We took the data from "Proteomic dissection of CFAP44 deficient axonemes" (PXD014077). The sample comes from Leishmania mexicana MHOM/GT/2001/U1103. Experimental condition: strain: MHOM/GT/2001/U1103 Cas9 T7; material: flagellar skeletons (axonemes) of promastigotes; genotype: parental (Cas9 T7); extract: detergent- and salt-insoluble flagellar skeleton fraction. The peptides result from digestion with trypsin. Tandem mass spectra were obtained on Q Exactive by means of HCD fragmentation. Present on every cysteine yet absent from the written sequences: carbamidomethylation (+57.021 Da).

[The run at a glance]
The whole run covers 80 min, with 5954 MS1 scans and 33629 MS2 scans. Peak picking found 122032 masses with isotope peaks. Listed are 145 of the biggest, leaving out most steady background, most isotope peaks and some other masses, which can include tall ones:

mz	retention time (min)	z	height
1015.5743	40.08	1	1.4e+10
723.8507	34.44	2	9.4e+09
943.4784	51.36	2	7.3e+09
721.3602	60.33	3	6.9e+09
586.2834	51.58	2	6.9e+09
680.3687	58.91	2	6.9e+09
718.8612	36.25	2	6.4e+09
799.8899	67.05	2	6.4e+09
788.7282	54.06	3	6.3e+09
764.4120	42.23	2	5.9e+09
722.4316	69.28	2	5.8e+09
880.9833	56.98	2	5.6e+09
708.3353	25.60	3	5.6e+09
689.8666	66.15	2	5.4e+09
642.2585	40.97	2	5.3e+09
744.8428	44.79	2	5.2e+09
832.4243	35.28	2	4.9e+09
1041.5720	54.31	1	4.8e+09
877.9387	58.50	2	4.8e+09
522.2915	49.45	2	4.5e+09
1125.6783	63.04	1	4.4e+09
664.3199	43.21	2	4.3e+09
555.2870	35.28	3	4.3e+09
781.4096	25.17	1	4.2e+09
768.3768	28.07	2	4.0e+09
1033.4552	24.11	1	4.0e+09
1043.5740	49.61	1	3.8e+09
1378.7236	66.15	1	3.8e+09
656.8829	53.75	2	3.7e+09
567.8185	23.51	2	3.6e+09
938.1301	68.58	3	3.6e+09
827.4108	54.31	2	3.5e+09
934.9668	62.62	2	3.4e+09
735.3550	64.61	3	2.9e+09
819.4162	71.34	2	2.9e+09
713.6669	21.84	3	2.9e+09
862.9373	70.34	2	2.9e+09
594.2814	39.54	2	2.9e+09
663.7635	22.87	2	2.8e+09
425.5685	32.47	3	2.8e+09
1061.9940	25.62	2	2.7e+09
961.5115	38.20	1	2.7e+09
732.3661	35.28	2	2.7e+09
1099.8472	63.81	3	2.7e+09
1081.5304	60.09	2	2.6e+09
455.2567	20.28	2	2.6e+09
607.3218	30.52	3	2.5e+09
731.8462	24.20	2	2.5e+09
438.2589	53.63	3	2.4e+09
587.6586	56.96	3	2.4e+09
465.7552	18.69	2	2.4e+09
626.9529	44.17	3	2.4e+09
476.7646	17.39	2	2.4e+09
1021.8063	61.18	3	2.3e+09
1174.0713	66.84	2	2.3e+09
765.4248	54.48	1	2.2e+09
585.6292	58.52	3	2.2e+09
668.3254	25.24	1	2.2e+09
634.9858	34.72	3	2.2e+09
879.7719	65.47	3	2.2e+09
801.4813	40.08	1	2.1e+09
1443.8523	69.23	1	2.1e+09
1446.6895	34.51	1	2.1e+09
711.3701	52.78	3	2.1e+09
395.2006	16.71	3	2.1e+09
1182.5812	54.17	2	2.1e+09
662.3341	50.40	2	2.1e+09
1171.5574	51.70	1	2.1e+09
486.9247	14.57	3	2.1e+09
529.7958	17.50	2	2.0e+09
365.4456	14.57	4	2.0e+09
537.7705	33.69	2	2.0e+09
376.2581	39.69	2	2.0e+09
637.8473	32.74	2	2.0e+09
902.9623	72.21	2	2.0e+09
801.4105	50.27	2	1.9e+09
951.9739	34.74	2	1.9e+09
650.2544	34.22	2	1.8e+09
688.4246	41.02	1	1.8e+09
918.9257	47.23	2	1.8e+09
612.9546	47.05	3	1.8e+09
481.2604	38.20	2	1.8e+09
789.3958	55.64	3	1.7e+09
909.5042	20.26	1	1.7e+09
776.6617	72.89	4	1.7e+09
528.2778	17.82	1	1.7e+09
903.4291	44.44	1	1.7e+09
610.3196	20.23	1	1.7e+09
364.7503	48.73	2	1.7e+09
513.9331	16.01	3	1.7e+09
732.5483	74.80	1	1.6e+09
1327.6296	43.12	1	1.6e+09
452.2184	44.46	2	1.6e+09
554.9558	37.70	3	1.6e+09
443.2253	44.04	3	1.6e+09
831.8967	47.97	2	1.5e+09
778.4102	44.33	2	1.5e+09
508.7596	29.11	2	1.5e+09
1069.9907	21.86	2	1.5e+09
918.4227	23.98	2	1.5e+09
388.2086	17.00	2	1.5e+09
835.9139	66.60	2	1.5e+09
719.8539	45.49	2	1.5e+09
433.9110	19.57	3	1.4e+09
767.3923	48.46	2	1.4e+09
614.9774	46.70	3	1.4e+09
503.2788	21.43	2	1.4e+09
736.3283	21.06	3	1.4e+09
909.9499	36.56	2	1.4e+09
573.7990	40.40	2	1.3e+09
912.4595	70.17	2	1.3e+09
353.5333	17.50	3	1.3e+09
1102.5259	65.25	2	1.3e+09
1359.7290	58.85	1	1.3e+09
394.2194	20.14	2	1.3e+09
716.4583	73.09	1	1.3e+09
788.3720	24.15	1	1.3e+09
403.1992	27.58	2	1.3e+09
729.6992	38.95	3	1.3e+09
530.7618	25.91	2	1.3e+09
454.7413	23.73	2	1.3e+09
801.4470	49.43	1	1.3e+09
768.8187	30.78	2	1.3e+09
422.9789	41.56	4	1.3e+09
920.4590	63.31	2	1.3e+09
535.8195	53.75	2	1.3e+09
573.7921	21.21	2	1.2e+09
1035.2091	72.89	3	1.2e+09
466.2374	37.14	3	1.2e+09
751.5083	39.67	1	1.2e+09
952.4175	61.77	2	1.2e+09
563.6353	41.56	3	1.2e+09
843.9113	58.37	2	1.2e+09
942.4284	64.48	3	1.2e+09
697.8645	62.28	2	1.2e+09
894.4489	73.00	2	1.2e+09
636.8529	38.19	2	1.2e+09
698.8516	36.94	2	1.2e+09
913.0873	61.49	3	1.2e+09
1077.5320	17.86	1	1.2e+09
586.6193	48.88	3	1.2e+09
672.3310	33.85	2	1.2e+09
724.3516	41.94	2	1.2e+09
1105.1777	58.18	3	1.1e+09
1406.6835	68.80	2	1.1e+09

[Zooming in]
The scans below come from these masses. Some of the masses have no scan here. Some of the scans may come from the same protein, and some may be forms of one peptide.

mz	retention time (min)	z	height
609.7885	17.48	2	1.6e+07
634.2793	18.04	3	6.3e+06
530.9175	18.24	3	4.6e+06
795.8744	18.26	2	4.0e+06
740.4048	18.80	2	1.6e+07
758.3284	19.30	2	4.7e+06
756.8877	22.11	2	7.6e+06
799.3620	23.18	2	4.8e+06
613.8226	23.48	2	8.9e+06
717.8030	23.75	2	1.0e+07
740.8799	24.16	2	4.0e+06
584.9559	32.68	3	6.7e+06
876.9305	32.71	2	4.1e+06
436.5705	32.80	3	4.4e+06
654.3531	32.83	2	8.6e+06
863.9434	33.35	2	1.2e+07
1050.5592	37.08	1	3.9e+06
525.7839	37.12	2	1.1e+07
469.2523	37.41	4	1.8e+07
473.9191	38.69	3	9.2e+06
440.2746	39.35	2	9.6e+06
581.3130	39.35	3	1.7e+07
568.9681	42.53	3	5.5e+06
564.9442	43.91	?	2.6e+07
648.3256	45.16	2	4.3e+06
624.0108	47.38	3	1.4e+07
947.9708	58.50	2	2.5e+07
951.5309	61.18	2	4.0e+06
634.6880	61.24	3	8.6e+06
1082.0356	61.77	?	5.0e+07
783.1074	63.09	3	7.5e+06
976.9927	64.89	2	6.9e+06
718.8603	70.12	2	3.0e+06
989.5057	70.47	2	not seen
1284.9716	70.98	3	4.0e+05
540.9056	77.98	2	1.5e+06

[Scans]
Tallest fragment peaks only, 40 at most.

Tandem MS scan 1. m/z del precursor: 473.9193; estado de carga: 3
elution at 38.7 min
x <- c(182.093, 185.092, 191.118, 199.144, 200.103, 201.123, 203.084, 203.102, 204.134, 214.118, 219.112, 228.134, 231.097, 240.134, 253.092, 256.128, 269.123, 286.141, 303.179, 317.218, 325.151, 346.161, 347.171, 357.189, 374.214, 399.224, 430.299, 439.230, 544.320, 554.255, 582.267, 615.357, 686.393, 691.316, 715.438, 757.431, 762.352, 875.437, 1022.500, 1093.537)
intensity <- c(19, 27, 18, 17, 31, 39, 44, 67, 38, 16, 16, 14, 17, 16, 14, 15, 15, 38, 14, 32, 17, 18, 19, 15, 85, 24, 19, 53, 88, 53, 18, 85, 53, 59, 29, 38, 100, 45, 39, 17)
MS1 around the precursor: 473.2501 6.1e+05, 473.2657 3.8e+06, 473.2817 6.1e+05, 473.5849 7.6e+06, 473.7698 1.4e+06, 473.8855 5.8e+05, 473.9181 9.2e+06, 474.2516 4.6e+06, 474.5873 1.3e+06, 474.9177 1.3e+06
Suggested sequence: VVQAFLAHDTYR, probability 0.99
Protein: EF-hand domain-containing protein (LMXM_22_0170, E9AVK1)
Fragment assignments:
- y6, 762.35
- y5, 691.32
- y3, 439.23
- y4, 554.26
- y7, 875.44
- y8, 1022.50
- internal-QAF, 347.17
- y5^2+, 346.16
- y9, 1093.54
- b2, 199.14

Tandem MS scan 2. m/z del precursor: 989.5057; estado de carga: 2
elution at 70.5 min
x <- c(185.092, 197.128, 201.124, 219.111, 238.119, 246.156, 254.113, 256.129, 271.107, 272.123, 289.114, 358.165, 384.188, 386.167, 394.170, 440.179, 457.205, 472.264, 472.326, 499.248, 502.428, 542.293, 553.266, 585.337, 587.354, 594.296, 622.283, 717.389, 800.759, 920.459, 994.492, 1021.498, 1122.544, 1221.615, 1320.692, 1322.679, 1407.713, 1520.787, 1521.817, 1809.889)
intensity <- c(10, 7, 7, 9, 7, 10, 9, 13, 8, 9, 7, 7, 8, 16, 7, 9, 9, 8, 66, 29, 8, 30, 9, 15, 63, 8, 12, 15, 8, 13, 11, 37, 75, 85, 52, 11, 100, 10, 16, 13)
Suggested sequence: APSSNLSVVTTSMDDLLAR via the M+1 peak, probability 0.98
Protein: Dynein heavy chain, cytosolic (LMXM_22_1110, E9AVU3)
Fragment assignments:
- y13, 1407.71
- y11, 1221.62
- y10, 1122.54
- y4, 472.33
- y5, 587.35
- y12, 1320.69
- y9, 1021.50
- internal-PSSNL, 499.25
- internal-PSSN, 386.17
- b3, 256.13
- y8, 920.46
- y14, 1520.79
- internal-PS, 185.09
- y2, 246.16
- b5, 457.21
- internal-PSS-H2O, 254.11
- b6-NH3, 553.27
- internal-PSS, 272.12
- b5-NH3, 440.18
- b3-H2O, 238.12
- internal-LS, 201.12
- internal-SSN, 289.11

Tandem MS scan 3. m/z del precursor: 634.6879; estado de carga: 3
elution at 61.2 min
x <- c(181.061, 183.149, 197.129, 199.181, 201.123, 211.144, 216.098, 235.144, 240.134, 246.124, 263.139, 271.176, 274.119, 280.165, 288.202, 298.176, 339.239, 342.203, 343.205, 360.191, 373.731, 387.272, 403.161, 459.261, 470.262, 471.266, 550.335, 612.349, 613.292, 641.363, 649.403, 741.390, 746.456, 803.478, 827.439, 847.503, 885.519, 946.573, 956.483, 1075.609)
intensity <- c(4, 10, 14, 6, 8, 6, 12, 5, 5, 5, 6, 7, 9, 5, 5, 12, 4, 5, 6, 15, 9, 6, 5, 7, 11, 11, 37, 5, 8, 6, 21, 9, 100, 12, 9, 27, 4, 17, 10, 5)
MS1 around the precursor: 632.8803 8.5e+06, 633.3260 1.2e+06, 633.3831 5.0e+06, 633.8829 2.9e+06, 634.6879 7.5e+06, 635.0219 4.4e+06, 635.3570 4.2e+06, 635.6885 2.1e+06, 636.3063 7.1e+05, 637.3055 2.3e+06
Suggested sequence: SQKPISWEVTPVYVLR, probability 0.99
Protein: EF-hand domain-containing protein (LMXM_22_0170, E9AVK1)
Fragment assignments:
- y6, 746.46
- y4, 550.34
- y7, 847.50
- y5, 649.40
- y8, 946.57
- internal-PVY, 360.19
- internal-PV, 197.13
- b2, 216.10
- internal-PIS, 298.18
- internal-PI-CO, 183.15
- b8, 956.48
- internal-SW, 274.12
- y6^2+, 373.73
- b7, 827.44
- internal-IS, 201.12
- internal-PVYV, 459.26
- y2-NH3, 271.18
- internal-PI, 211.14
- internal-VY, 263.14
- y3, 387.27
- b6, 641.36
- internal-SW-CO, 246.12
- internal-VY-CO, 235.14
- y2, 288.20
- internal-PIS-H2O, 280.17
- internal-SWE, 403.16
- y9, 1075.61
- internal-KPI, 339.24

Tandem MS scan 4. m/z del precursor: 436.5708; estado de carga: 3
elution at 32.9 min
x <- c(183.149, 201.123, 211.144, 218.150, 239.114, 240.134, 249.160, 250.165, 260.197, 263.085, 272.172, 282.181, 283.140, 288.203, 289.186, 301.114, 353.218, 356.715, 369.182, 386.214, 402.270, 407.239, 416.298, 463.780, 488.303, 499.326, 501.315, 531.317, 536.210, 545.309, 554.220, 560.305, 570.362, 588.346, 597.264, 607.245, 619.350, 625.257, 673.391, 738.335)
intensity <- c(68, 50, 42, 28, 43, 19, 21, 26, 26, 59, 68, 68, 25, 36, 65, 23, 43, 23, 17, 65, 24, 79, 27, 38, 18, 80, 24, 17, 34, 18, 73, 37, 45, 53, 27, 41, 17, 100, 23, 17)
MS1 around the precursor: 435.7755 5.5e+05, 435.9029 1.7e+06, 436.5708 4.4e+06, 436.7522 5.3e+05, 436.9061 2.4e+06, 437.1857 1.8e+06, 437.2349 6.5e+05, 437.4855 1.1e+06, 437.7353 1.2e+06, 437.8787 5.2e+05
Suggested sequence: HTAEDALAPIAAK, probability 0.99
Protein: Transmembrane protein (LMXM_23_0500, E9AW53)
Fragment assignments:
- b6, 625.26
- y5, 499.33
- b5, 554.22
- internal-LAP, 282.18
- y3, 289.19
- y2-NH3, 201.12
- y6, 570.36
- internal-ALAP, 353.22
- b2, 239.11
- b6-H2O, 607.25
- b5-H2O, 536.21
- y2, 218.15
- a6, 597.26
- y5^2+, 250.17
- y4, 402.27
- b7, 738.34

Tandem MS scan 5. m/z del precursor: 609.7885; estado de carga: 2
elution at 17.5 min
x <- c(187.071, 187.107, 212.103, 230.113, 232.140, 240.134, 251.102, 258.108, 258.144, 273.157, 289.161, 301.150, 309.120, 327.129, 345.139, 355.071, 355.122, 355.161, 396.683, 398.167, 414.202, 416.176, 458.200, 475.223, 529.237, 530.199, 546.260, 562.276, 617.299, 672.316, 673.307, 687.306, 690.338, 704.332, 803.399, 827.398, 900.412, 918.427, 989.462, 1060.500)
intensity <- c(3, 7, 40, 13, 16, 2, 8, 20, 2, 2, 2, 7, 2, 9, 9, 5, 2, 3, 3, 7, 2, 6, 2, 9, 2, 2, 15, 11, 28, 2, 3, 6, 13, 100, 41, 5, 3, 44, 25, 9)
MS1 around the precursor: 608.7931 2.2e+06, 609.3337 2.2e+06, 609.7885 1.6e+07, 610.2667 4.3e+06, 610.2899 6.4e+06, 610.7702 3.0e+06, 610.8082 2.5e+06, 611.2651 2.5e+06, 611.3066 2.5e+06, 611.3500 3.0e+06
Suggested sequence: ASAADVSAANEGR, probability 0.99
Protein: Dynein heavy chain, cytosolic (LMXM_22_1110, E9AVU3)
Fragment assignments:
- y7, 704.33
- y9, 918.43
- y8, 803.40
- b3-H2O, 212.10
- y6, 617.30
- y10, 989.46
- internal-AAD, 258.11
- y2, 232.14
- y5, 546.26
- b3, 230.11
- y4, 475.22
- internal-SAAD, 345.14
- y11, 1060.50
- b4, 301.15
- internal-VS, 187.11
- b5-H2O, 398.17
- b5, 416.18
- y7-NH3, 687.31
- b8, 673.31
- y9-H2O, 900.41
- internal-AD, 187.07
- y4-NH3, 458.20
- y5-NH3, 529.24
- a4, 273.16
- internal-VSA, 258.14
- internal-VSA-H2O, 240.13

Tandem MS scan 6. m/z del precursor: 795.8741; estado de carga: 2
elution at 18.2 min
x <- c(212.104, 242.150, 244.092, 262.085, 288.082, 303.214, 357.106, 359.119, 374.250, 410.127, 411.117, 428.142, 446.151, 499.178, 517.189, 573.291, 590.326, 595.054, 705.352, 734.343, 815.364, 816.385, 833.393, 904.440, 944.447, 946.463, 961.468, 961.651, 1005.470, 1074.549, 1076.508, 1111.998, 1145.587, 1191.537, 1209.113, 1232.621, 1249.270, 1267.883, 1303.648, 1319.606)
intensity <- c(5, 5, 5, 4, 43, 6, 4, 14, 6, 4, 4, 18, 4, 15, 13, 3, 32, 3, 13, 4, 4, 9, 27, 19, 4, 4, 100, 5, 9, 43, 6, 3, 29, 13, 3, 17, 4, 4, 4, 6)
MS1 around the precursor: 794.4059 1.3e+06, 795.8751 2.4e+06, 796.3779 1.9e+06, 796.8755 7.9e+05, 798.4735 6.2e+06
Suggested sequence: DGDASALGAQDSEARK, probability 0.99
Protein: Dynein heavy chain, cytosolic (LMXM_22_1110, E9AVU3)
Fragment assignments:
- y9, 961.47
- y10, 1074.55
- b3, 288.08
- y5, 590.33
- y11, 1145.59
- y8, 904.44
- b5-H2O, 428.14
- y12, 1232.62
- b6-H2O, 499.18
- b4, 359.12
- b6, 517.19
- y6, 705.35
- y7-NH3, 816.39
- y3, 374.25
- y2, 303.21
- internal-ALG, 242.15
- internal-QD, 244.09
- b5, 446.15
- y9-NH3, 944.45
- y13, 1303.65

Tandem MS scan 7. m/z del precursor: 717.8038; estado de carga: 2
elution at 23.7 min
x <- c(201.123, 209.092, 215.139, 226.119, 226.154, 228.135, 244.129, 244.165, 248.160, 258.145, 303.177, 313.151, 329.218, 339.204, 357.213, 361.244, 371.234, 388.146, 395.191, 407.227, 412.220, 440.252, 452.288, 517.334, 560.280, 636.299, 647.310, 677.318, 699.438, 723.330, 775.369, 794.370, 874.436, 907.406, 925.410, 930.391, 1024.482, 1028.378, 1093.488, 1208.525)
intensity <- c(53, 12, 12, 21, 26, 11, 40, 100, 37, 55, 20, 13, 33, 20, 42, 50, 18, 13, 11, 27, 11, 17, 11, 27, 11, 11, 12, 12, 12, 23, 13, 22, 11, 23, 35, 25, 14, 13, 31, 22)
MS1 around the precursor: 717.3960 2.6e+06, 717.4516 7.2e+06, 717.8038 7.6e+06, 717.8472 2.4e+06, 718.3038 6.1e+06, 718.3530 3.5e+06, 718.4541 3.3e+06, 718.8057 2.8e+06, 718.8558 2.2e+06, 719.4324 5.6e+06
Suggested sequence: none found

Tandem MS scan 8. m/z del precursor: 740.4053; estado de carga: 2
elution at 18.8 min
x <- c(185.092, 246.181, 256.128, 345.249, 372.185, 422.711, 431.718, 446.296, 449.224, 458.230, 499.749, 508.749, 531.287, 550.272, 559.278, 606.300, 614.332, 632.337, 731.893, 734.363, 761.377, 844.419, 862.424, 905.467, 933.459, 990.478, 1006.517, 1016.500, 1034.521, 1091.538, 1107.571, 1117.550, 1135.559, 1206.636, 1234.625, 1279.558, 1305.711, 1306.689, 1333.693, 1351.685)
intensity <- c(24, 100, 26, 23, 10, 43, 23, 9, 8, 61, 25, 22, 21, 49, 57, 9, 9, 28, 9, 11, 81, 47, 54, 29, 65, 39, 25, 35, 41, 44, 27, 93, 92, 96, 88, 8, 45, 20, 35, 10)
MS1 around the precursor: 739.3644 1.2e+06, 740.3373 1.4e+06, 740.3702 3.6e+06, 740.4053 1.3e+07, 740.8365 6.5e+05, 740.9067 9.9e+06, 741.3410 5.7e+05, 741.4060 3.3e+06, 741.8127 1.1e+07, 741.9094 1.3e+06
Suggested sequence: RATTTTETATTVVK, probability 0.99
Protein: Uncharacterized protein (LMXM_32_1240, E9B3V8)
Fragment assignments:
- y2, 246.18
- a12, 1206.64
- b11-H2O, 1117.55
- b11, 1135.56
- b12, 1234.63
- b7, 761.38
- b9, 933.46
- b9-H2O^2+, 458.23
- b11-H2O^2+, 559.28
- b8, 862.42
- b8-H2O, 844.42
- b8-H2O^2+, 422.71
- b13, 1333.69
- b10-H2O, 1016.50
- a9, 905.47
- b6, 632.34
- y3, 345.25
- b8^2+, 431.72
- b10-H2O^2+, 508.75
- b5, 531.29
- b7-H2O^2+, 372.19
- y4, 446.30
- precursor-NH3^2+, 731.89

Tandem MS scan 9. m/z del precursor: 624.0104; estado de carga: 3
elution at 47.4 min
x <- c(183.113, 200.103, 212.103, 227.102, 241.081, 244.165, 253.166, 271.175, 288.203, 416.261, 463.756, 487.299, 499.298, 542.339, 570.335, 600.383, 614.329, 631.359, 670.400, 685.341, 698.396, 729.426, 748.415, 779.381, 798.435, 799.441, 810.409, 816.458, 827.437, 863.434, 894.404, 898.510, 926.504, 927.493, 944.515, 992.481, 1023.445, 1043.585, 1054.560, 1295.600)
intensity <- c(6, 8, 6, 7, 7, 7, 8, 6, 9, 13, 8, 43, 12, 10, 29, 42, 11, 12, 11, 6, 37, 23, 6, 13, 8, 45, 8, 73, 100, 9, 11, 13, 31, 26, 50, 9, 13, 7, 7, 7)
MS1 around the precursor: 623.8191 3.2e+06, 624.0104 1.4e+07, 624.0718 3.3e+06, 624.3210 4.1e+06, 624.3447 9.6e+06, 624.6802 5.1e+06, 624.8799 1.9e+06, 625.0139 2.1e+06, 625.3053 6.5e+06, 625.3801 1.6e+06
Suggested sequence: LRQTAQEVQSELAQLR, probability 0.99
Protein: Enkurin domain-containing protein (LMXM_19_0500, E9AS02)
Fragment assignments:
- b7, 827.44
- y7, 816.46
- y8, 944.52
- a7, 799.44
- y4, 487.30
- y5, 600.38
- b6, 698.40
- b8, 926.50
- b5, 570.34
- y8-NH3, 927.49
- y6, 729.43
- y3, 416.26
- a8, 898.51
- b4, 499.30
- a6, 670.40
- a5, 542.34
- y2, 288.20
- b8^2+, 463.76
- b2-NH3, 253.17
- internal-AQ, 200.10
- b7-NH3, 810.41
- b9, 1054.56
- y9, 1043.59
- y2-NH3, 271.18

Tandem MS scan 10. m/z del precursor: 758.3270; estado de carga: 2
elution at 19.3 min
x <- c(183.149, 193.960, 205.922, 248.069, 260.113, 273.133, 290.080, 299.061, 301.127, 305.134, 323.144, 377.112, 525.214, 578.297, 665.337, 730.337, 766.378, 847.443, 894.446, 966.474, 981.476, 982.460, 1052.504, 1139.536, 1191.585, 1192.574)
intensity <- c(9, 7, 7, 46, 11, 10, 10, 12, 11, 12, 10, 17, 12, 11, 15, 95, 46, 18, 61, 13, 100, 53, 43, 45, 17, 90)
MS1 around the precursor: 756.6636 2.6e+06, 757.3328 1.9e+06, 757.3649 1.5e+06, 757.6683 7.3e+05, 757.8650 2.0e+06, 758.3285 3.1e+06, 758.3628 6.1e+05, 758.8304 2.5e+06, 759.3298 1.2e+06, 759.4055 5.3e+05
Suggested sequence: SCESASGATGGAAAYR, probability 0.90
Protein: Uncharacterized protein (LMXM_06_0550, E9AKT4)
Fragment assignments:
- y11, 981.48
- y10, 894.45
- b2, 248.07
- y8, 766.38
- y13, 1139.54
- y12, 1052.50
- b3, 377.11
- y7, 665.34
- internal-CE, 290.08

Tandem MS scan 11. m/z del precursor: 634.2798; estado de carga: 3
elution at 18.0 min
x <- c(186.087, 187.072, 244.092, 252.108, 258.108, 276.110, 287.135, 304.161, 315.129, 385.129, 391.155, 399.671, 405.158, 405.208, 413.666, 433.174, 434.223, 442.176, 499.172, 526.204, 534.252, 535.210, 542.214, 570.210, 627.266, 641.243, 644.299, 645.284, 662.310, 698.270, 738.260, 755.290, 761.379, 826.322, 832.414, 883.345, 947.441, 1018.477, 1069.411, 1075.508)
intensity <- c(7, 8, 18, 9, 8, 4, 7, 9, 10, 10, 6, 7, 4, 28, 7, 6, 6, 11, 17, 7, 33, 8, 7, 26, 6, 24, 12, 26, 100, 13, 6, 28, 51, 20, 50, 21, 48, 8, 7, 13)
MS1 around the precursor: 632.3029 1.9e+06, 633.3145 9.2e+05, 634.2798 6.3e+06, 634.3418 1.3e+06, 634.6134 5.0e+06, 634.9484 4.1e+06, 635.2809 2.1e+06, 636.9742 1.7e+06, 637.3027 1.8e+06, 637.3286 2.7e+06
Suggested sequence: SCHNAAGGAGADAVQETER, probability 0.99
Protein: Dynein heavy chain, cytosolic (LMXM_22_1110, E9AVU3)
Fragment assignments:
- y5, 662.31
- y6, 761.38
- y7, 832.41
- y8, 947.44
- y4, 534.25
- b8, 755.29
- y3, 405.21
- b5, 570.21
- y5-NH3, 645.28
- b6, 641.24
- b10, 883.35
- b9, 826.32
- internal-GAD, 244.09
- b4, 499.17
- y10, 1075.51
- b7, 698.27
- y5-H2O, 644.30
- b10^2+, 442.18
- internal-AGAD, 315.13
- b3, 385.13
- y2, 304.16
- internal-HN, 252.11
- b12^2+, 535.21
- y9, 1018.48
- internal-QE, 258.11
- internal-AD, 187.07
- internal-NA, 186.09
- b9^2+, 413.67
- b12, 1069.41
- b12-H2O^2+, 526.20
- a5, 542.21
- y2-NH3, 287.14
- b8-NH3, 738.26
- b10-H2O^2+, 433.17

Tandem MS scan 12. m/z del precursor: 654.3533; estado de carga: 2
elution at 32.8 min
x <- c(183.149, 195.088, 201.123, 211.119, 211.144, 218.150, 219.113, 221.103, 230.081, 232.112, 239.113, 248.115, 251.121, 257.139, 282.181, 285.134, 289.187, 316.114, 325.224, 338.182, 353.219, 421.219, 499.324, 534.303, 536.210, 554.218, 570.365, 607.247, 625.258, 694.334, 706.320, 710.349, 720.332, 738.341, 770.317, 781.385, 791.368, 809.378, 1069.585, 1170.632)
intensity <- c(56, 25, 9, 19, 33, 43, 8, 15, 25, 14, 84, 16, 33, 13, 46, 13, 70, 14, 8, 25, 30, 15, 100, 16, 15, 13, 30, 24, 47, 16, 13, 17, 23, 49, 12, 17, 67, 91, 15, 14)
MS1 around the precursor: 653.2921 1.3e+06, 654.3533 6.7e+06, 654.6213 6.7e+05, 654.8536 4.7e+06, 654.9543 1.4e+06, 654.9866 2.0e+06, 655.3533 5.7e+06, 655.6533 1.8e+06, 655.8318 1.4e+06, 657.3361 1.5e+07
Same neutral mass as scan 4, in a different charge state and at about the same time. Shared peaks include that scan's b2, b5, b6, b7, y2, y3, y5 and y6.
Suggested sequence: HTAEDALAPIAAK, probability 0.99
Protein: Transmembrane protein (LMXM_23_0500, E9AW53)
Fragment assignments:
- y5, 499.32
- b8, 809.38
- b2, 239.11
- y3, 289.19
- b8-H2O, 791.37
- internal-PI-CO, 183.15
- b7, 738.34
- b6, 625.26
- internal-LAP, 282.18
- y2, 218.15
- internal-PI, 211.14
- y6, 570.37
- internal-ALAP, 353.22
- b6-H2O, 607.25
- b7-H2O, 720.33
- a2, 211.12
- a7, 710.35
- a8, 781.39
- b2-H2O, 221.10
- b5-H2O, 536.21
- y11, 1069.59
- y12, 1170.63
- internal-AED, 316.11
- b5, 554.22
- y2-NH3, 201.12

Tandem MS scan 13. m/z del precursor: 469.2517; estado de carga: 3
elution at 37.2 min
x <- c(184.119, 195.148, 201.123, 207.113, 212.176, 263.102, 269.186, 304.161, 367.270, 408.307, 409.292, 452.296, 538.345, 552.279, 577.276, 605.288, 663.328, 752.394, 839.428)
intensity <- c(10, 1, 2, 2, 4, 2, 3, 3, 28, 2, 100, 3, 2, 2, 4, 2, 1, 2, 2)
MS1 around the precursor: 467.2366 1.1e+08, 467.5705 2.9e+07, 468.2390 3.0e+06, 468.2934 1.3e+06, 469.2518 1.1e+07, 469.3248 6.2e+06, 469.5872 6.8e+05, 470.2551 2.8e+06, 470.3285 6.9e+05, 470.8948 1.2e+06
Suggested sequence: VFADRLVTAEER, probability 0.50 or another sequence or form, probability 0.50
Protein: Dynein heavy chain, cytosolic (LMXM_22_1110, E9AVU3), if the peptide is right
Fragment assignments:
- y2, 304.16
- y5, 605.29

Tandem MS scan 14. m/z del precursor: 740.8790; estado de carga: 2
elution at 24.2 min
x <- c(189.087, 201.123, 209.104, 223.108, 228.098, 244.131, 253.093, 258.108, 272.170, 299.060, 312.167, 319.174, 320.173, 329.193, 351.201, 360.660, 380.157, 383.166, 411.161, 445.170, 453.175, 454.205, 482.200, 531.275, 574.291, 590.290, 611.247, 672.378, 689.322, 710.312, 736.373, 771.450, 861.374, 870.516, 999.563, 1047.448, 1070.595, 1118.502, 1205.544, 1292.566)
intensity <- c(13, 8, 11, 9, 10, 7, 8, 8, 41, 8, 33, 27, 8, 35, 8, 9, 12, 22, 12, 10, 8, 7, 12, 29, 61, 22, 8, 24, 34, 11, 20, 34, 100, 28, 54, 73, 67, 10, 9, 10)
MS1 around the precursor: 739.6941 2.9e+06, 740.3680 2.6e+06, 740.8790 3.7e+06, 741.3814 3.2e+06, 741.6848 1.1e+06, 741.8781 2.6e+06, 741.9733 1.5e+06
Suggested sequence: GTDHAEVVQAVQAR, probability 0.90
Protein: DNA-directed RNA polymerase subunit beta (LMXM_30_0160, E9B1G4)
Fragment assignments:
- y10, 1070.60
- y9, 999.56
- y7, 771.45
- y8, 870.52
- y6, 672.38
- a4, 383.17
- b5, 482.20
- b4, 411.16
- b7, 710.31
- internal-DHAE, 453.18
- b6, 611.25
- a5, 454.21

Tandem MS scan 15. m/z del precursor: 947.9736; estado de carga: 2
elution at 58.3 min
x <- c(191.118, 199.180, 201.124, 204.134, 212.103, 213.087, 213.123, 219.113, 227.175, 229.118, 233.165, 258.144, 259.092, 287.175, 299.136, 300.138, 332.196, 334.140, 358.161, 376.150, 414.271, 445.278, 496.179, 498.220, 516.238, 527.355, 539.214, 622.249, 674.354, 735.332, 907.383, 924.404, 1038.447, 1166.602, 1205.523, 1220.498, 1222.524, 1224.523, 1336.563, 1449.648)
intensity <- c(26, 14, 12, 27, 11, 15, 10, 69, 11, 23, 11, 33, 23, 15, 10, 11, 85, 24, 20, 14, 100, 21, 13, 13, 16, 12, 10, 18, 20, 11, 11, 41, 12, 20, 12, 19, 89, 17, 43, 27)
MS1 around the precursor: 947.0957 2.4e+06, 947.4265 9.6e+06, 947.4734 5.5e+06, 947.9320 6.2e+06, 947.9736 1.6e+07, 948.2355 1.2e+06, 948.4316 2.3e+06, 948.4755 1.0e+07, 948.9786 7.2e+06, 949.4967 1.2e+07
Suggested sequence: SAVEEVNPDYYTLPLGK, probability 0.90
Protein: 3-methyl-2-oxobutanoate dehydrogenase (2-methylpropanoyl-transferring) (LMXM_34_0050, E9B5P3)
Fragment assignments:
- y4, 414.27
- b3, 258.14
- y2, 204.13
- internal-VEE, 358.16
- y10, 1166.60
- internal-PDY, 376.15
- b5-H2O, 498.22
- y5, 527.36
- internal-PDYY, 539.21
Probably mixed in: AFIIINPSNPCGSNFSR, 2+, precursor 947.47. Ions: b2 219.11, b3 332.20, b4 445.28, y8 924.40, y9 1038.45, y11 1222.52, y12 1336.56, y13 1449.65

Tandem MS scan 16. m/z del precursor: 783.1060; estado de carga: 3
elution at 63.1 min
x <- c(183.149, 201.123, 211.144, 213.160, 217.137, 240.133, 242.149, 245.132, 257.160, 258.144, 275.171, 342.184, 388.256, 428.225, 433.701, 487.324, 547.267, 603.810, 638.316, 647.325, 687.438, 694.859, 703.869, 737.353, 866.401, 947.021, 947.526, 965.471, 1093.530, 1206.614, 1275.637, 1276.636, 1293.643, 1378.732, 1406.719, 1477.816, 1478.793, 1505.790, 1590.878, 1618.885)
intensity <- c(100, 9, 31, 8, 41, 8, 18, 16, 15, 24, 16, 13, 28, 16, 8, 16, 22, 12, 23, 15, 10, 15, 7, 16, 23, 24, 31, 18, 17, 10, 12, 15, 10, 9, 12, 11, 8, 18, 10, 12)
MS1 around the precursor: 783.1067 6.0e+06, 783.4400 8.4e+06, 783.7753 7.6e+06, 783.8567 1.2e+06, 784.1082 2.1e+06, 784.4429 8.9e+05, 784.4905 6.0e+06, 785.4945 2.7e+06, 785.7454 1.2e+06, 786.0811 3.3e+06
Suggested sequence: LMPLPSSRPPDEVQLSIVLQK, probability 0.90
Protein: EF-hand domain-containing protein (LMXM_22_0170, E9AVK1)
Fragment assignments:
- a2, 217.14
- y17^2+ iso1, 947.53
- y3, 388.26
- y2-NH3, 258.14
- y17^2+, 947.02
- y4, 487.32
- b2, 245.13
- y2, 275.17
- internal-PSSR, 428.23
- y2-H2O, 257.16
- b3, 342.18
- y6, 687.44

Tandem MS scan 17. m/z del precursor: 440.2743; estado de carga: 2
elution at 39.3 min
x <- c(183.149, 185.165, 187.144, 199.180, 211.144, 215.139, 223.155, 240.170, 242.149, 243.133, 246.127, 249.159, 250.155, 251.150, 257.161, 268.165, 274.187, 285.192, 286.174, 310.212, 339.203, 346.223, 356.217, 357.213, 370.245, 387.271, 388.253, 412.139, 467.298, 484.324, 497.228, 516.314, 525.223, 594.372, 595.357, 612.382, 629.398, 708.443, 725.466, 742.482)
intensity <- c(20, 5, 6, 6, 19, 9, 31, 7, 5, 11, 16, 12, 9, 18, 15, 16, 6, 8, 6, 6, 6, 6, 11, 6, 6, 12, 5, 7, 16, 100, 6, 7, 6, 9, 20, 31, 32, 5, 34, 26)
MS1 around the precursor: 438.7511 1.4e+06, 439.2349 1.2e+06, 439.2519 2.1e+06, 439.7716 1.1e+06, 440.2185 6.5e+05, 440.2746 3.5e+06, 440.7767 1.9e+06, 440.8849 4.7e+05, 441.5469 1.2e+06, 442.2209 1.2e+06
Suggested sequence: GPLQPLVR, probability 0.98
Protein: DNA-directed RNA polymerase subunit beta (LMXM_30_0160, E9B1G4)
Fragment assignments:
- y4, 484.32
- y6, 725.47
- y5, 612.38
- internal-PL-CO, 183.15
- y5-NH3, 595.36
- internal-PL, 211.14
- y4-NH3, 467.30
- b3, 268.17
- y2-NH3, 257.16
- y3, 387.27
- b3-H2O, 250.16
- a3, 240.17
- y3-NH3, 370.25
- y2, 274.19
- internal-PLQ, 339.20
- internal-PLV, 310.21
- y6-NH3, 708.44
- internal-LQ, 242.15

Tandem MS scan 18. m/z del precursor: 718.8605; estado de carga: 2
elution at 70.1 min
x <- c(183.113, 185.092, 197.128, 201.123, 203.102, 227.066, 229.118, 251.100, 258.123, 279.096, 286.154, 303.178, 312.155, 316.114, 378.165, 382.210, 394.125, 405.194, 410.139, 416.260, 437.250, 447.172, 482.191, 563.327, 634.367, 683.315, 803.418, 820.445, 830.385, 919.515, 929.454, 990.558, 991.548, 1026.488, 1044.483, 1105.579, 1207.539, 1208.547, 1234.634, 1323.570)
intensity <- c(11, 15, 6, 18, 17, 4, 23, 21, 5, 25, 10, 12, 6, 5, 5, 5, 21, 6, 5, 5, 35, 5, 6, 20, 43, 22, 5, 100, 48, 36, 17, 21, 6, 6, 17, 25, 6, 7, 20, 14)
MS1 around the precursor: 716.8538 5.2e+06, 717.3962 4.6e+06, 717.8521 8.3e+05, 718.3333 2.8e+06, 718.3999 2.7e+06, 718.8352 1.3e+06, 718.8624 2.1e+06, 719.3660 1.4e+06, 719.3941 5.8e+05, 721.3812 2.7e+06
Suggested sequence: TTEDAVWAFLQR, probability 0.99
Protein: EF-hand domain-containing protein (LMXM_22_0170, E9AVK1)
Fragment assignments:
- y6, 820.45
- y5, 634.37
- y7, 919.52
- y9, 1105.58
- y8, 990.56
- y4, 563.33
- b2, 203.10
- b2-H2O, 185.09
- y2, 303.18
- y2-NH3, 286.15
- internal-WAF, 405.19
- y6-NH3, 803.42
- y3, 416.26
- internal-EDA, 316.11
- b4, 447.17
- internal-WA, 258.12

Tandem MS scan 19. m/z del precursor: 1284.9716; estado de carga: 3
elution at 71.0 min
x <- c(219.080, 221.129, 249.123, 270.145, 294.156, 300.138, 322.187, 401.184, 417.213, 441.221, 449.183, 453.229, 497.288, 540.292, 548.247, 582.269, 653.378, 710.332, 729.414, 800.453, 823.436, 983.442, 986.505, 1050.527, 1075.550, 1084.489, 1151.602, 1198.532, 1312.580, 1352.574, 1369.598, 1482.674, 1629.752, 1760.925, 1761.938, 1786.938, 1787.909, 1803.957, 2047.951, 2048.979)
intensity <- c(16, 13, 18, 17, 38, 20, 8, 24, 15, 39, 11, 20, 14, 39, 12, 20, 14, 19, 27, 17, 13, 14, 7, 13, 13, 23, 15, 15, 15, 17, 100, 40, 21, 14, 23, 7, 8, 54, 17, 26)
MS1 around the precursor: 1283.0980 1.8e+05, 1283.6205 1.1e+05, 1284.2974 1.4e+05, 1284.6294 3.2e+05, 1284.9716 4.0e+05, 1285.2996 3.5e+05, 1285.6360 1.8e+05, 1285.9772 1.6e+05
Suggested sequence: no peptide assigned

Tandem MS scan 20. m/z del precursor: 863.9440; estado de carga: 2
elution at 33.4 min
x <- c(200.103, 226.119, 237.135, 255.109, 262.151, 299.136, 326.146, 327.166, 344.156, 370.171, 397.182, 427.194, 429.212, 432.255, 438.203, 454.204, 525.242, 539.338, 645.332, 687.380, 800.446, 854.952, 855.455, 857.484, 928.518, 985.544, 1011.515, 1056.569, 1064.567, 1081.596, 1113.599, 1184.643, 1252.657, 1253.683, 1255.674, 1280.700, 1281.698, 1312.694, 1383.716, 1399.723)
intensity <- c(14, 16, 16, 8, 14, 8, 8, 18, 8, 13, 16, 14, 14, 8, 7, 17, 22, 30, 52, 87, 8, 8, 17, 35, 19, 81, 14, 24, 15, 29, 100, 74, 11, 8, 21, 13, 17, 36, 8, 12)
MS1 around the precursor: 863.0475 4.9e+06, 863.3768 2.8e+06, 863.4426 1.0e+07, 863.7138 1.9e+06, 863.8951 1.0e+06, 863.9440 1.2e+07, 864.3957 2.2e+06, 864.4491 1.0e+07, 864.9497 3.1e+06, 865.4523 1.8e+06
Suggested sequence: AAGSGAGAAGAGAGLPSAAVSR, probability 0.99
Protein: Dynein heavy chain, cytosolic (LMXM_22_1110, E9AVU3)
Fragment assignments:
- y13, 1113.60
- y7, 687.38
- y11, 985.54
- y14, 1184.64
- y16, 1312.69
- y9, 857.48
- y12, 1056.57
- b8-H2O, 525.24
- y15, 1255.67
- y10, 928.52
- internal-PSAA, 327.17
- b7-H2O, 454.20
- b6-H2O, 397.18
- b3, 200.10
- y2, 262.15
- b5-H2O, 326.15
- b5, 344.16
- y4, 432.26

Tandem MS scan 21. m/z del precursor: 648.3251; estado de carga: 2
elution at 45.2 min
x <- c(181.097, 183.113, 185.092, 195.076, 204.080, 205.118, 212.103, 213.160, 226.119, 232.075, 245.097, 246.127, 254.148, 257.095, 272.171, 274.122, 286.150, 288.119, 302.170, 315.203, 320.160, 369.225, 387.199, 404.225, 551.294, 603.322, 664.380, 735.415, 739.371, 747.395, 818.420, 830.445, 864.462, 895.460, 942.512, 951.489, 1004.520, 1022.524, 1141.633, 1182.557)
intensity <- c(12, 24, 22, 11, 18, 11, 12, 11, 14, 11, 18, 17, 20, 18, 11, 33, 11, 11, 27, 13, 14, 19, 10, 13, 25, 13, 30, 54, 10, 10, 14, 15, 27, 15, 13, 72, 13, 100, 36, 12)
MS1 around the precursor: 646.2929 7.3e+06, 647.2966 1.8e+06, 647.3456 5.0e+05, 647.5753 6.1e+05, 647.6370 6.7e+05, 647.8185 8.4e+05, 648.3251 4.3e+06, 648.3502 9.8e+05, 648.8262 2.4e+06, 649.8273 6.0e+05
Suggested sequence: LCASEALFTQR, probability 0.99
Protein: Prolyl endopeptidase-like (LMXM_06_0340, E9AKR2)
Fragment assignments:
- y9, 1022.52
- y8, 951.49
- y6, 735.42
- b2, 274.12
- y5, 664.38
- y7, 864.46
- y4, 551.29
- internal-CA-CO, 204.08
- a2, 246.13
- y9-H2O, 1004.52
- y3, 404.23
- y10, 1182.56
- internal-CA, 232.08
- y2-NH3, 286.15
- internal-ASE, 288.12
- y3-NH3, 387.20

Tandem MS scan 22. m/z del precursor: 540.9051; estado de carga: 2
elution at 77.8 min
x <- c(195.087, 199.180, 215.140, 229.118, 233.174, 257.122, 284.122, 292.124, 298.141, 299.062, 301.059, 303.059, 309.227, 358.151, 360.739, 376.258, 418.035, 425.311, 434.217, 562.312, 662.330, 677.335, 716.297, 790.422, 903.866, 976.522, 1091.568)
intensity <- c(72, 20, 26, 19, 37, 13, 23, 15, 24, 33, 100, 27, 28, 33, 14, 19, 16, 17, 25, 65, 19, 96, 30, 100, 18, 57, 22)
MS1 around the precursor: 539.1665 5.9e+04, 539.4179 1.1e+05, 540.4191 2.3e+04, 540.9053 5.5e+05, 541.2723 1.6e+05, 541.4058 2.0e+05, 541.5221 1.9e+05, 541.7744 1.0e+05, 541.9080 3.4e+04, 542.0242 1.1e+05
Suggested sequence: no reliable match

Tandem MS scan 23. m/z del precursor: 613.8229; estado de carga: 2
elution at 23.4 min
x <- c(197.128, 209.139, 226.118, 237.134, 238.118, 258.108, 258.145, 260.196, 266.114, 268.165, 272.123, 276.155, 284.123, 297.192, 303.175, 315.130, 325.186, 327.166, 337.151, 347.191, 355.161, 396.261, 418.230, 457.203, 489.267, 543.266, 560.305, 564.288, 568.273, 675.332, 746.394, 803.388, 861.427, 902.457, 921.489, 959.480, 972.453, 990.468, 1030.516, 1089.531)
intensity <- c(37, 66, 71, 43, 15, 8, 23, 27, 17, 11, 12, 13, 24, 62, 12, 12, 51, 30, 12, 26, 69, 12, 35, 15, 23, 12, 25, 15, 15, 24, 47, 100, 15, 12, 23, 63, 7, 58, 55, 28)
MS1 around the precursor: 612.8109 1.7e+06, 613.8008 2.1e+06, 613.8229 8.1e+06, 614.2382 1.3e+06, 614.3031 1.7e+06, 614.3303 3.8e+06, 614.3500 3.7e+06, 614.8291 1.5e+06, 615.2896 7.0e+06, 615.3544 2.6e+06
Suggested sequence: VPAGVGADAAAAEK, probability 0.99
Protein: Uncharacterized protein (LMXM_32_1240, E9B3V8)
Fragment assignments:
- y9, 803.39
- internal-PAG, 226.12
- y11, 959.48
- a4, 297.19
- y12, 1030.52
- b4, 325.19
- b2, 197.13
- y4, 418.23
- y3, 347.19
- y6, 560.31
- y7, 675.33
- y5, 489.27
- y2-H2O, 258.15
- y13^2+, 564.29
- y2, 276.16
- y10, 902.46
- internal-AAE, 272.12
- internal-GADA, 315.13
- b3, 268.17
- internal-ADA, 258.11

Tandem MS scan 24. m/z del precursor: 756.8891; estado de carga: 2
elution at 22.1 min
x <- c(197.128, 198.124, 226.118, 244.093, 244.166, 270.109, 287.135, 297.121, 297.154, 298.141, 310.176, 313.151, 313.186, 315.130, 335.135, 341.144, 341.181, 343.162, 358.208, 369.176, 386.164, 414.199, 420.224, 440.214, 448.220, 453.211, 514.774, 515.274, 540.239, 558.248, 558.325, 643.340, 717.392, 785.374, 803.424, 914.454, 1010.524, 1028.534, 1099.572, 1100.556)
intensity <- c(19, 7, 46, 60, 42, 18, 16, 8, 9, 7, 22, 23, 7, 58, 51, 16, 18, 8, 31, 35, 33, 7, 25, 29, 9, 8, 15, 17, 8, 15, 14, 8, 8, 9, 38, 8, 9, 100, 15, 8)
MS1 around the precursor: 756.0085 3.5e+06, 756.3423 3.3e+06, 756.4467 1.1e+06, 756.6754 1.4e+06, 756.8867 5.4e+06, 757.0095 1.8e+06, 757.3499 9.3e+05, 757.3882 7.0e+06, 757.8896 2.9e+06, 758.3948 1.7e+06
Suggested sequence: VAGDAAPQSSASINPK, probability 0.90
Protein: Major facilitator superfamily (MFS) profile domain-containing protein (LMXM_03_0410, E9AJS4)
Fragment assignments:
- y10, 1028.53
- internal-AGD, 244.09
- internal-AGDA, 315.13
- y2, 244.17
- y8, 803.42
- y3, 358.21
- internal-PQS, 313.15
- y3-NH3, 341.18
- y10^2+ iso1, 515.27
- y11, 1099.57
- internal-PQSSAS, 558.25
- y10^2+, 514.77
- y5, 558.33
- internal-APQ, 297.15
- y10-H2O, 1010.52
- b4, 343.16
- y9-NH3, 914.45
- b5, 414.20

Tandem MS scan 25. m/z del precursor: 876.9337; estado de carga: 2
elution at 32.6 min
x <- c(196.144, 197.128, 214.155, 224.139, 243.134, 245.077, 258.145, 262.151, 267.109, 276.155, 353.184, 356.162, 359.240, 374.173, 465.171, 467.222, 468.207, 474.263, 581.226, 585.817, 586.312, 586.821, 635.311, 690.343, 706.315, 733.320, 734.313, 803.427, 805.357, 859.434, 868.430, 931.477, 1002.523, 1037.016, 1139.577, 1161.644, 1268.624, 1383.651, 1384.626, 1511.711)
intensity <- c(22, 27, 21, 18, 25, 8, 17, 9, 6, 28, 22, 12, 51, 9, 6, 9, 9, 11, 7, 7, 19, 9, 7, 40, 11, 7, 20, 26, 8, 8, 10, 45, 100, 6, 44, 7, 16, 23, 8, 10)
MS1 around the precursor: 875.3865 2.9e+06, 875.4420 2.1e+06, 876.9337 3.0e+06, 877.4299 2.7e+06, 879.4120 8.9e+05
Suggested sequence: QLQDEHAQISEDALR, probability 0.99
Protein: Dynein heavy chain, cytosolic (LMXM_22_1110, E9AVU3)
Fragment assignments:
- y9, 1002.52
- y3, 359.24
- y8, 931.48
- y10, 1139.58
- y6, 690.34
- y7, 803.43
- y12, 1383.65
- b3-NH3, 353.18
- a2, 214.16
- b6-NH3, 734.31
- b2-H2O, 224.14
- y11, 1268.62
- y4, 474.26
- y13, 1511.71
- b4-NH3, 468.21
- b4-H2O, 467.22
- internal-DE, 245.08
- internal-EH, 267.11

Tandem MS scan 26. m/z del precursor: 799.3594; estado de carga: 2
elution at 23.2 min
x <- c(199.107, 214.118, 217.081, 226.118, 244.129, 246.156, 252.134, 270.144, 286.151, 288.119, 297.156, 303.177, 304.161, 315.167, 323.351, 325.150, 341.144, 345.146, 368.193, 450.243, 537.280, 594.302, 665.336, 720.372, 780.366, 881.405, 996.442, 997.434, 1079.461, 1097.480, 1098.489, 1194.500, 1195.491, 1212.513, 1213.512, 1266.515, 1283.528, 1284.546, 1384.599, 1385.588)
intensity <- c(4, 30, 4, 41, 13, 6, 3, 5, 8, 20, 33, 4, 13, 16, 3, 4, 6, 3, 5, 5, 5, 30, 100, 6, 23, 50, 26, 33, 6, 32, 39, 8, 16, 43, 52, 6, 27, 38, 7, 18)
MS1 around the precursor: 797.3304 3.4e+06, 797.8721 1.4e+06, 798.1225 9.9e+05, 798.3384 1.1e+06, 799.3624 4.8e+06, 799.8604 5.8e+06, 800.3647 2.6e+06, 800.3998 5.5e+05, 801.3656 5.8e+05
Suggested sequence: AAATADTDTDAGSFQR, probability 0.99
Protein: ELMO domain-containing protein (LMXM_19_1570, E9ASB0)
Fragment assignments:
- y6, 665.34
- y11 iso1, 1213.51
- y8, 881.41
- y11, 1212.51
- internal-AAT-H2O, 226.12
- y10 iso1, 1098.49
- b4-H2O, 297.16
- y10, 1097.48
- y5, 594.30
- b3, 214.12
- y12, 1283.53
- y9, 996.44
- y7, 780.37
- internal-TAD, 288.12
- b4, 315.17
- y11-NH3, 1195.49
- internal-AAT, 244.13
- y2-NH3, 286.15
- y11-H2O, 1194.50
- y13, 1384.60
- y12-NH3, 1266.52
- y10-H2O, 1079.46
- y3, 450.24
- y4, 537.28
- b5-H2O, 368.19
- internal-DT, 217.08
- y2, 303.18

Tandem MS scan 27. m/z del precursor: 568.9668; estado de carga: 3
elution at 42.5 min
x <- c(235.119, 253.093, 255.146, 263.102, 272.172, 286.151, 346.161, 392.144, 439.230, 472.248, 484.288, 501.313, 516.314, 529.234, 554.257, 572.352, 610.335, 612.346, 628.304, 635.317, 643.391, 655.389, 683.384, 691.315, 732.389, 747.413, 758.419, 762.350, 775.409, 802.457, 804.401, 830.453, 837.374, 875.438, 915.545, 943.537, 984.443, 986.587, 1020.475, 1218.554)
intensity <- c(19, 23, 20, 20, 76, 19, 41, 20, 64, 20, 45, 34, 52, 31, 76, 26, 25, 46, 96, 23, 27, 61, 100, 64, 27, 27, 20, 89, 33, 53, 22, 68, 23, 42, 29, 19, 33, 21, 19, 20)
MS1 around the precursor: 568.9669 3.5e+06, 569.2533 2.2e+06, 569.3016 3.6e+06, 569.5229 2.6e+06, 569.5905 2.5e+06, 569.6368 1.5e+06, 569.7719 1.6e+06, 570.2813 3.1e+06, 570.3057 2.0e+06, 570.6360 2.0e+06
Against scan 1, this peptide measures about 285.14 Da heavier. Recurring here: scan 1's y3, y4, y5, y5^2+, y6 and y7. Shifted by that mass: scan 1's b2 to 484.29 (b4 here).
Suggested sequence: ERVVQAFLAHDTYR, probability 0.99
Protein: EF-hand domain-containing protein (LMXM_22_0170, E9AVK1)
Fragment assignments:
- b6, 683.38
- y6, 762.35
- y4, 554.26
- b7, 830.45
- y3, 439.23
- y5, 691.32
- a6, 655.39
- a7, 802.46
- b5, 612.35
- b4, 484.29
- y7, 875.44
- y5^2+, 346.16
- a8, 915.55
- internal-HD, 253.09
- b2, 286.15
- b8, 943.54

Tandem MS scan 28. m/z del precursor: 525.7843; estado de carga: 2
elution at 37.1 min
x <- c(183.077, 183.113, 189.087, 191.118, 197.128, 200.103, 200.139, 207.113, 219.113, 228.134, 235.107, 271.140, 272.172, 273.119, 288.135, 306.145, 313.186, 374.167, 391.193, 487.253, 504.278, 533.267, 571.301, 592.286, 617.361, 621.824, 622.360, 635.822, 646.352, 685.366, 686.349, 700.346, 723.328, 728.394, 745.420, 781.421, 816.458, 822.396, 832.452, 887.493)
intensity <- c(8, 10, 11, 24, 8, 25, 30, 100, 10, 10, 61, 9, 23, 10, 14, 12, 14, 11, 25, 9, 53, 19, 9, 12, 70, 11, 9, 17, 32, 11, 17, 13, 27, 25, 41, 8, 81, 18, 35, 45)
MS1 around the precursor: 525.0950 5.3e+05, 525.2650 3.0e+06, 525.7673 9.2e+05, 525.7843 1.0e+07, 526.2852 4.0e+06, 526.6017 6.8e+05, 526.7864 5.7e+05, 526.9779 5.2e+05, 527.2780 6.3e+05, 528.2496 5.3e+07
Suggested sequence: AFSVITQER, probability 0.99
Protein: Dynein heavy chain, cytosolic (LMXM_22_1110, E9AVU3)
Fragment assignments:
- y6, 745.42
- y7, 832.45
- y5, 646.35
- y6-NH3, 728.39
- a2, 191.12
- y4, 533.27
- b3-H2O, 288.14
- b3, 306.15
- b2, 219.11

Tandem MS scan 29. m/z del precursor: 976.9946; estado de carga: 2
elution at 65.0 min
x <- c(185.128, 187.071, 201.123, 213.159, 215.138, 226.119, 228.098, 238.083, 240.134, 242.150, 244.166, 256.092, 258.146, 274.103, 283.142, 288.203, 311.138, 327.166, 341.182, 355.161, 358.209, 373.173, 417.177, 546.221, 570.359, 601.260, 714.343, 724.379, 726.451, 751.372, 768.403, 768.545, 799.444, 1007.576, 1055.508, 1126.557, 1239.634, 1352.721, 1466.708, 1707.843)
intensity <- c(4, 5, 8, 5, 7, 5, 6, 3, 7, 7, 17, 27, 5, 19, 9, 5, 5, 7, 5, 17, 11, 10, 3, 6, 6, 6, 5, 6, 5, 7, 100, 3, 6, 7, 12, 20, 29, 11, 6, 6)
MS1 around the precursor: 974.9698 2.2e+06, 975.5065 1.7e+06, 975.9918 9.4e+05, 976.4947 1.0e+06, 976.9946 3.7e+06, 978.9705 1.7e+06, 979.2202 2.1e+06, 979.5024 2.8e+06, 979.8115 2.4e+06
Suggested sequence: AAADGSQIIATADPTTFFR, probability 0.90
Protein: Dynein heavy chain, cytosolic (LMXM_22_1110, E9AVU3)
Fragment assignments:
- y6, 768.40
- y11, 1239.63
- y10, 1126.56
- y9, 1055.51
- y12, 1352.72
- internal-QI, 242.15
- y6-NH3, 751.37
- b7, 601.26
- b16-H2O, 1466.71
- b8, 714.34
- internal-AD, 187.07
- b4-H2O, 311.14
- internal-IA, 185.13

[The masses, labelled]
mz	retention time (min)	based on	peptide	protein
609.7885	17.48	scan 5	ASAADVSAANEGR	Dynein heavy chain, cytosolic (E9AVU3)
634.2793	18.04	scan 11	SCHNAAGGAGADAVQETER	Dynein heavy chain, cytosolic (E9AVU3)
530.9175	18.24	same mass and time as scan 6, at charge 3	DGDASALGAQDSEARK	Dynein heavy chain, cytosolic (E9AVU3)
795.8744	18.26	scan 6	DGDASALGAQDSEARK	Dynein heavy chain, cytosolic (E9AVU3)
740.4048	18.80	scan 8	RATTTTETATTVVK	Uncharacterized protein (E9B3V8)
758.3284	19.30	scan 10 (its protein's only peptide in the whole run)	SCESASGATGGAAAYR	Uncharacterized protein (E9AKT4) (rests on one peptide)
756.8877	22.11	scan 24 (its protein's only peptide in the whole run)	VAGDAAPQSSASINPK	Major facilitator superfamily (MFS) profile domain-containing protein (E9AJS4) (rests on one peptide)
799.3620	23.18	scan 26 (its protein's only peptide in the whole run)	AAATADTDTDAGSFQR	ELMO domain-containing protein (E9ASB0) (rests on one peptide)
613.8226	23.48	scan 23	VPAGVGADAAAAEK	Uncharacterized protein (E9B3V8)
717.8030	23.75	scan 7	unlabelled	-
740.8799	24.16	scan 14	GTDHAEVVQAVQAR	DNA-directed RNA polymerase subunit beta (E9B1G4)
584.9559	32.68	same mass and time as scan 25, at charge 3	QLQDEHAQISEDALR	Dynein heavy chain, cytosolic (E9AVU3)
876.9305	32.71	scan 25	QLQDEHAQISEDALR	Dynein heavy chain, cytosolic (E9AVU3)
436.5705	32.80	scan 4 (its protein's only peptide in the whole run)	HTAEDALAPIAAK	Transmembrane protein (E9AW53) (rests on one peptide)
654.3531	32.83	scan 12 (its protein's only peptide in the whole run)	HTAEDALAPIAAK	Transmembrane protein (E9AW53) (rests on one peptide)
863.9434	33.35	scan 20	AAGSGAGAAGAGAGLPSAAVSR	Dynein heavy chain, cytosolic (E9AVU3)
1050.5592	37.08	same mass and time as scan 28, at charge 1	AFSVITQER	Dynein heavy chain, cytosolic (E9AVU3)
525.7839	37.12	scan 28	AFSVITQER	Dynein heavy chain, cytosolic (E9AVU3)
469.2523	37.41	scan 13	VFADRLVTAEER (uncertain)	Dynein heavy chain, cytosolic (E9AVU3), if the peptide is right
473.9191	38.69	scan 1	VVQAFLAHDTYR	EF-hand domain-containing protein (E9AVK1)
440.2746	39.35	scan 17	GPLQPLVR	DNA-directed RNA polymerase subunit beta (E9B1G4)
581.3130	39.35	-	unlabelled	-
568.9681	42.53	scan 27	ERVVQAFLAHDTYR	EF-hand domain-containing protein (E9AVK1)
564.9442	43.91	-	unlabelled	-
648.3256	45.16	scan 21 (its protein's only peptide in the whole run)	LCASEALFTQR	Prolyl endopeptidase-like (E9AKR2) (rests on one peptide)
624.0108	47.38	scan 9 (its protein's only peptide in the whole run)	LRQTAQEVQSELAQLR	Enkurin domain-containing protein (E9AS02) (rests on one peptide)
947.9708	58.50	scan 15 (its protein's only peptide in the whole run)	SAVEEVNPDYYTLPLGK	3-methyl-2-oxobutanoate dehydrogenase (2-methylpropanoyl-transferring) (E9B5P3) (rests on one peptide)
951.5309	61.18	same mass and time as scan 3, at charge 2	SQKPISWEVTPVYVLR	EF-hand domain-containing protein (E9AVK1)
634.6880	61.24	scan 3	SQKPISWEVTPVYVLR	EF-hand domain-containing protein (E9AVK1)
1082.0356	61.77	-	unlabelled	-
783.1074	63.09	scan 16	LMPLPSSRPPDEVQLSIVLQK	EF-hand domain-containing protein (E9AVK1)
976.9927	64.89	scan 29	AAADGSQIIATADPTTFFR	Dynein heavy chain, cytosolic (E9AVU3)
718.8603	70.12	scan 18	TTEDAVWAFLQR	EF-hand domain-containing protein (E9AVK1)
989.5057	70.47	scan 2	APSSNLSVVTTSMDDLLAR via the M+1 peak	Dynein heavy chain, cytosolic (E9AVU3)
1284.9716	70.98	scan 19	unlabelled	-
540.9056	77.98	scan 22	unlabelled	-

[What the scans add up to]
- Scans 1, 3, 16, 18 and 27: 5 peptides of EF-hand domain-containing protein (LMXM_22_0170, E9AVK1). These scans cover residues 446-457, 568-581, 643-658 and 821-841 of its 1183 residues.
- Scans 2, 5, 6, 11, 20, 25, 28 and 29: 8 peptides of Dynein heavy chain, cytosolic (LMXM_22_1110, E9AVU3). These scans cover residues 95-113, 1630-1638, 2286-2304, 2651-2669, 2865-2880, 4031-4045, 4708-4729 and 5337-5349 of its 5670 residues. Scan 13 may belong here too.
- Scans 8 and 23: 2 peptides of Uncharacterized protein (LMXM_32_1240, E9B3V8). These scans cover residues 758-771 and 855-868 of its 876 residues.
- Scans 14 and 17: 2 peptides of DNA-directed RNA polymerase subunit beta (LMXM_30_0160, E9B1G4). These scans cover residues 547-560 and 1074-1081 of its 1185 residues.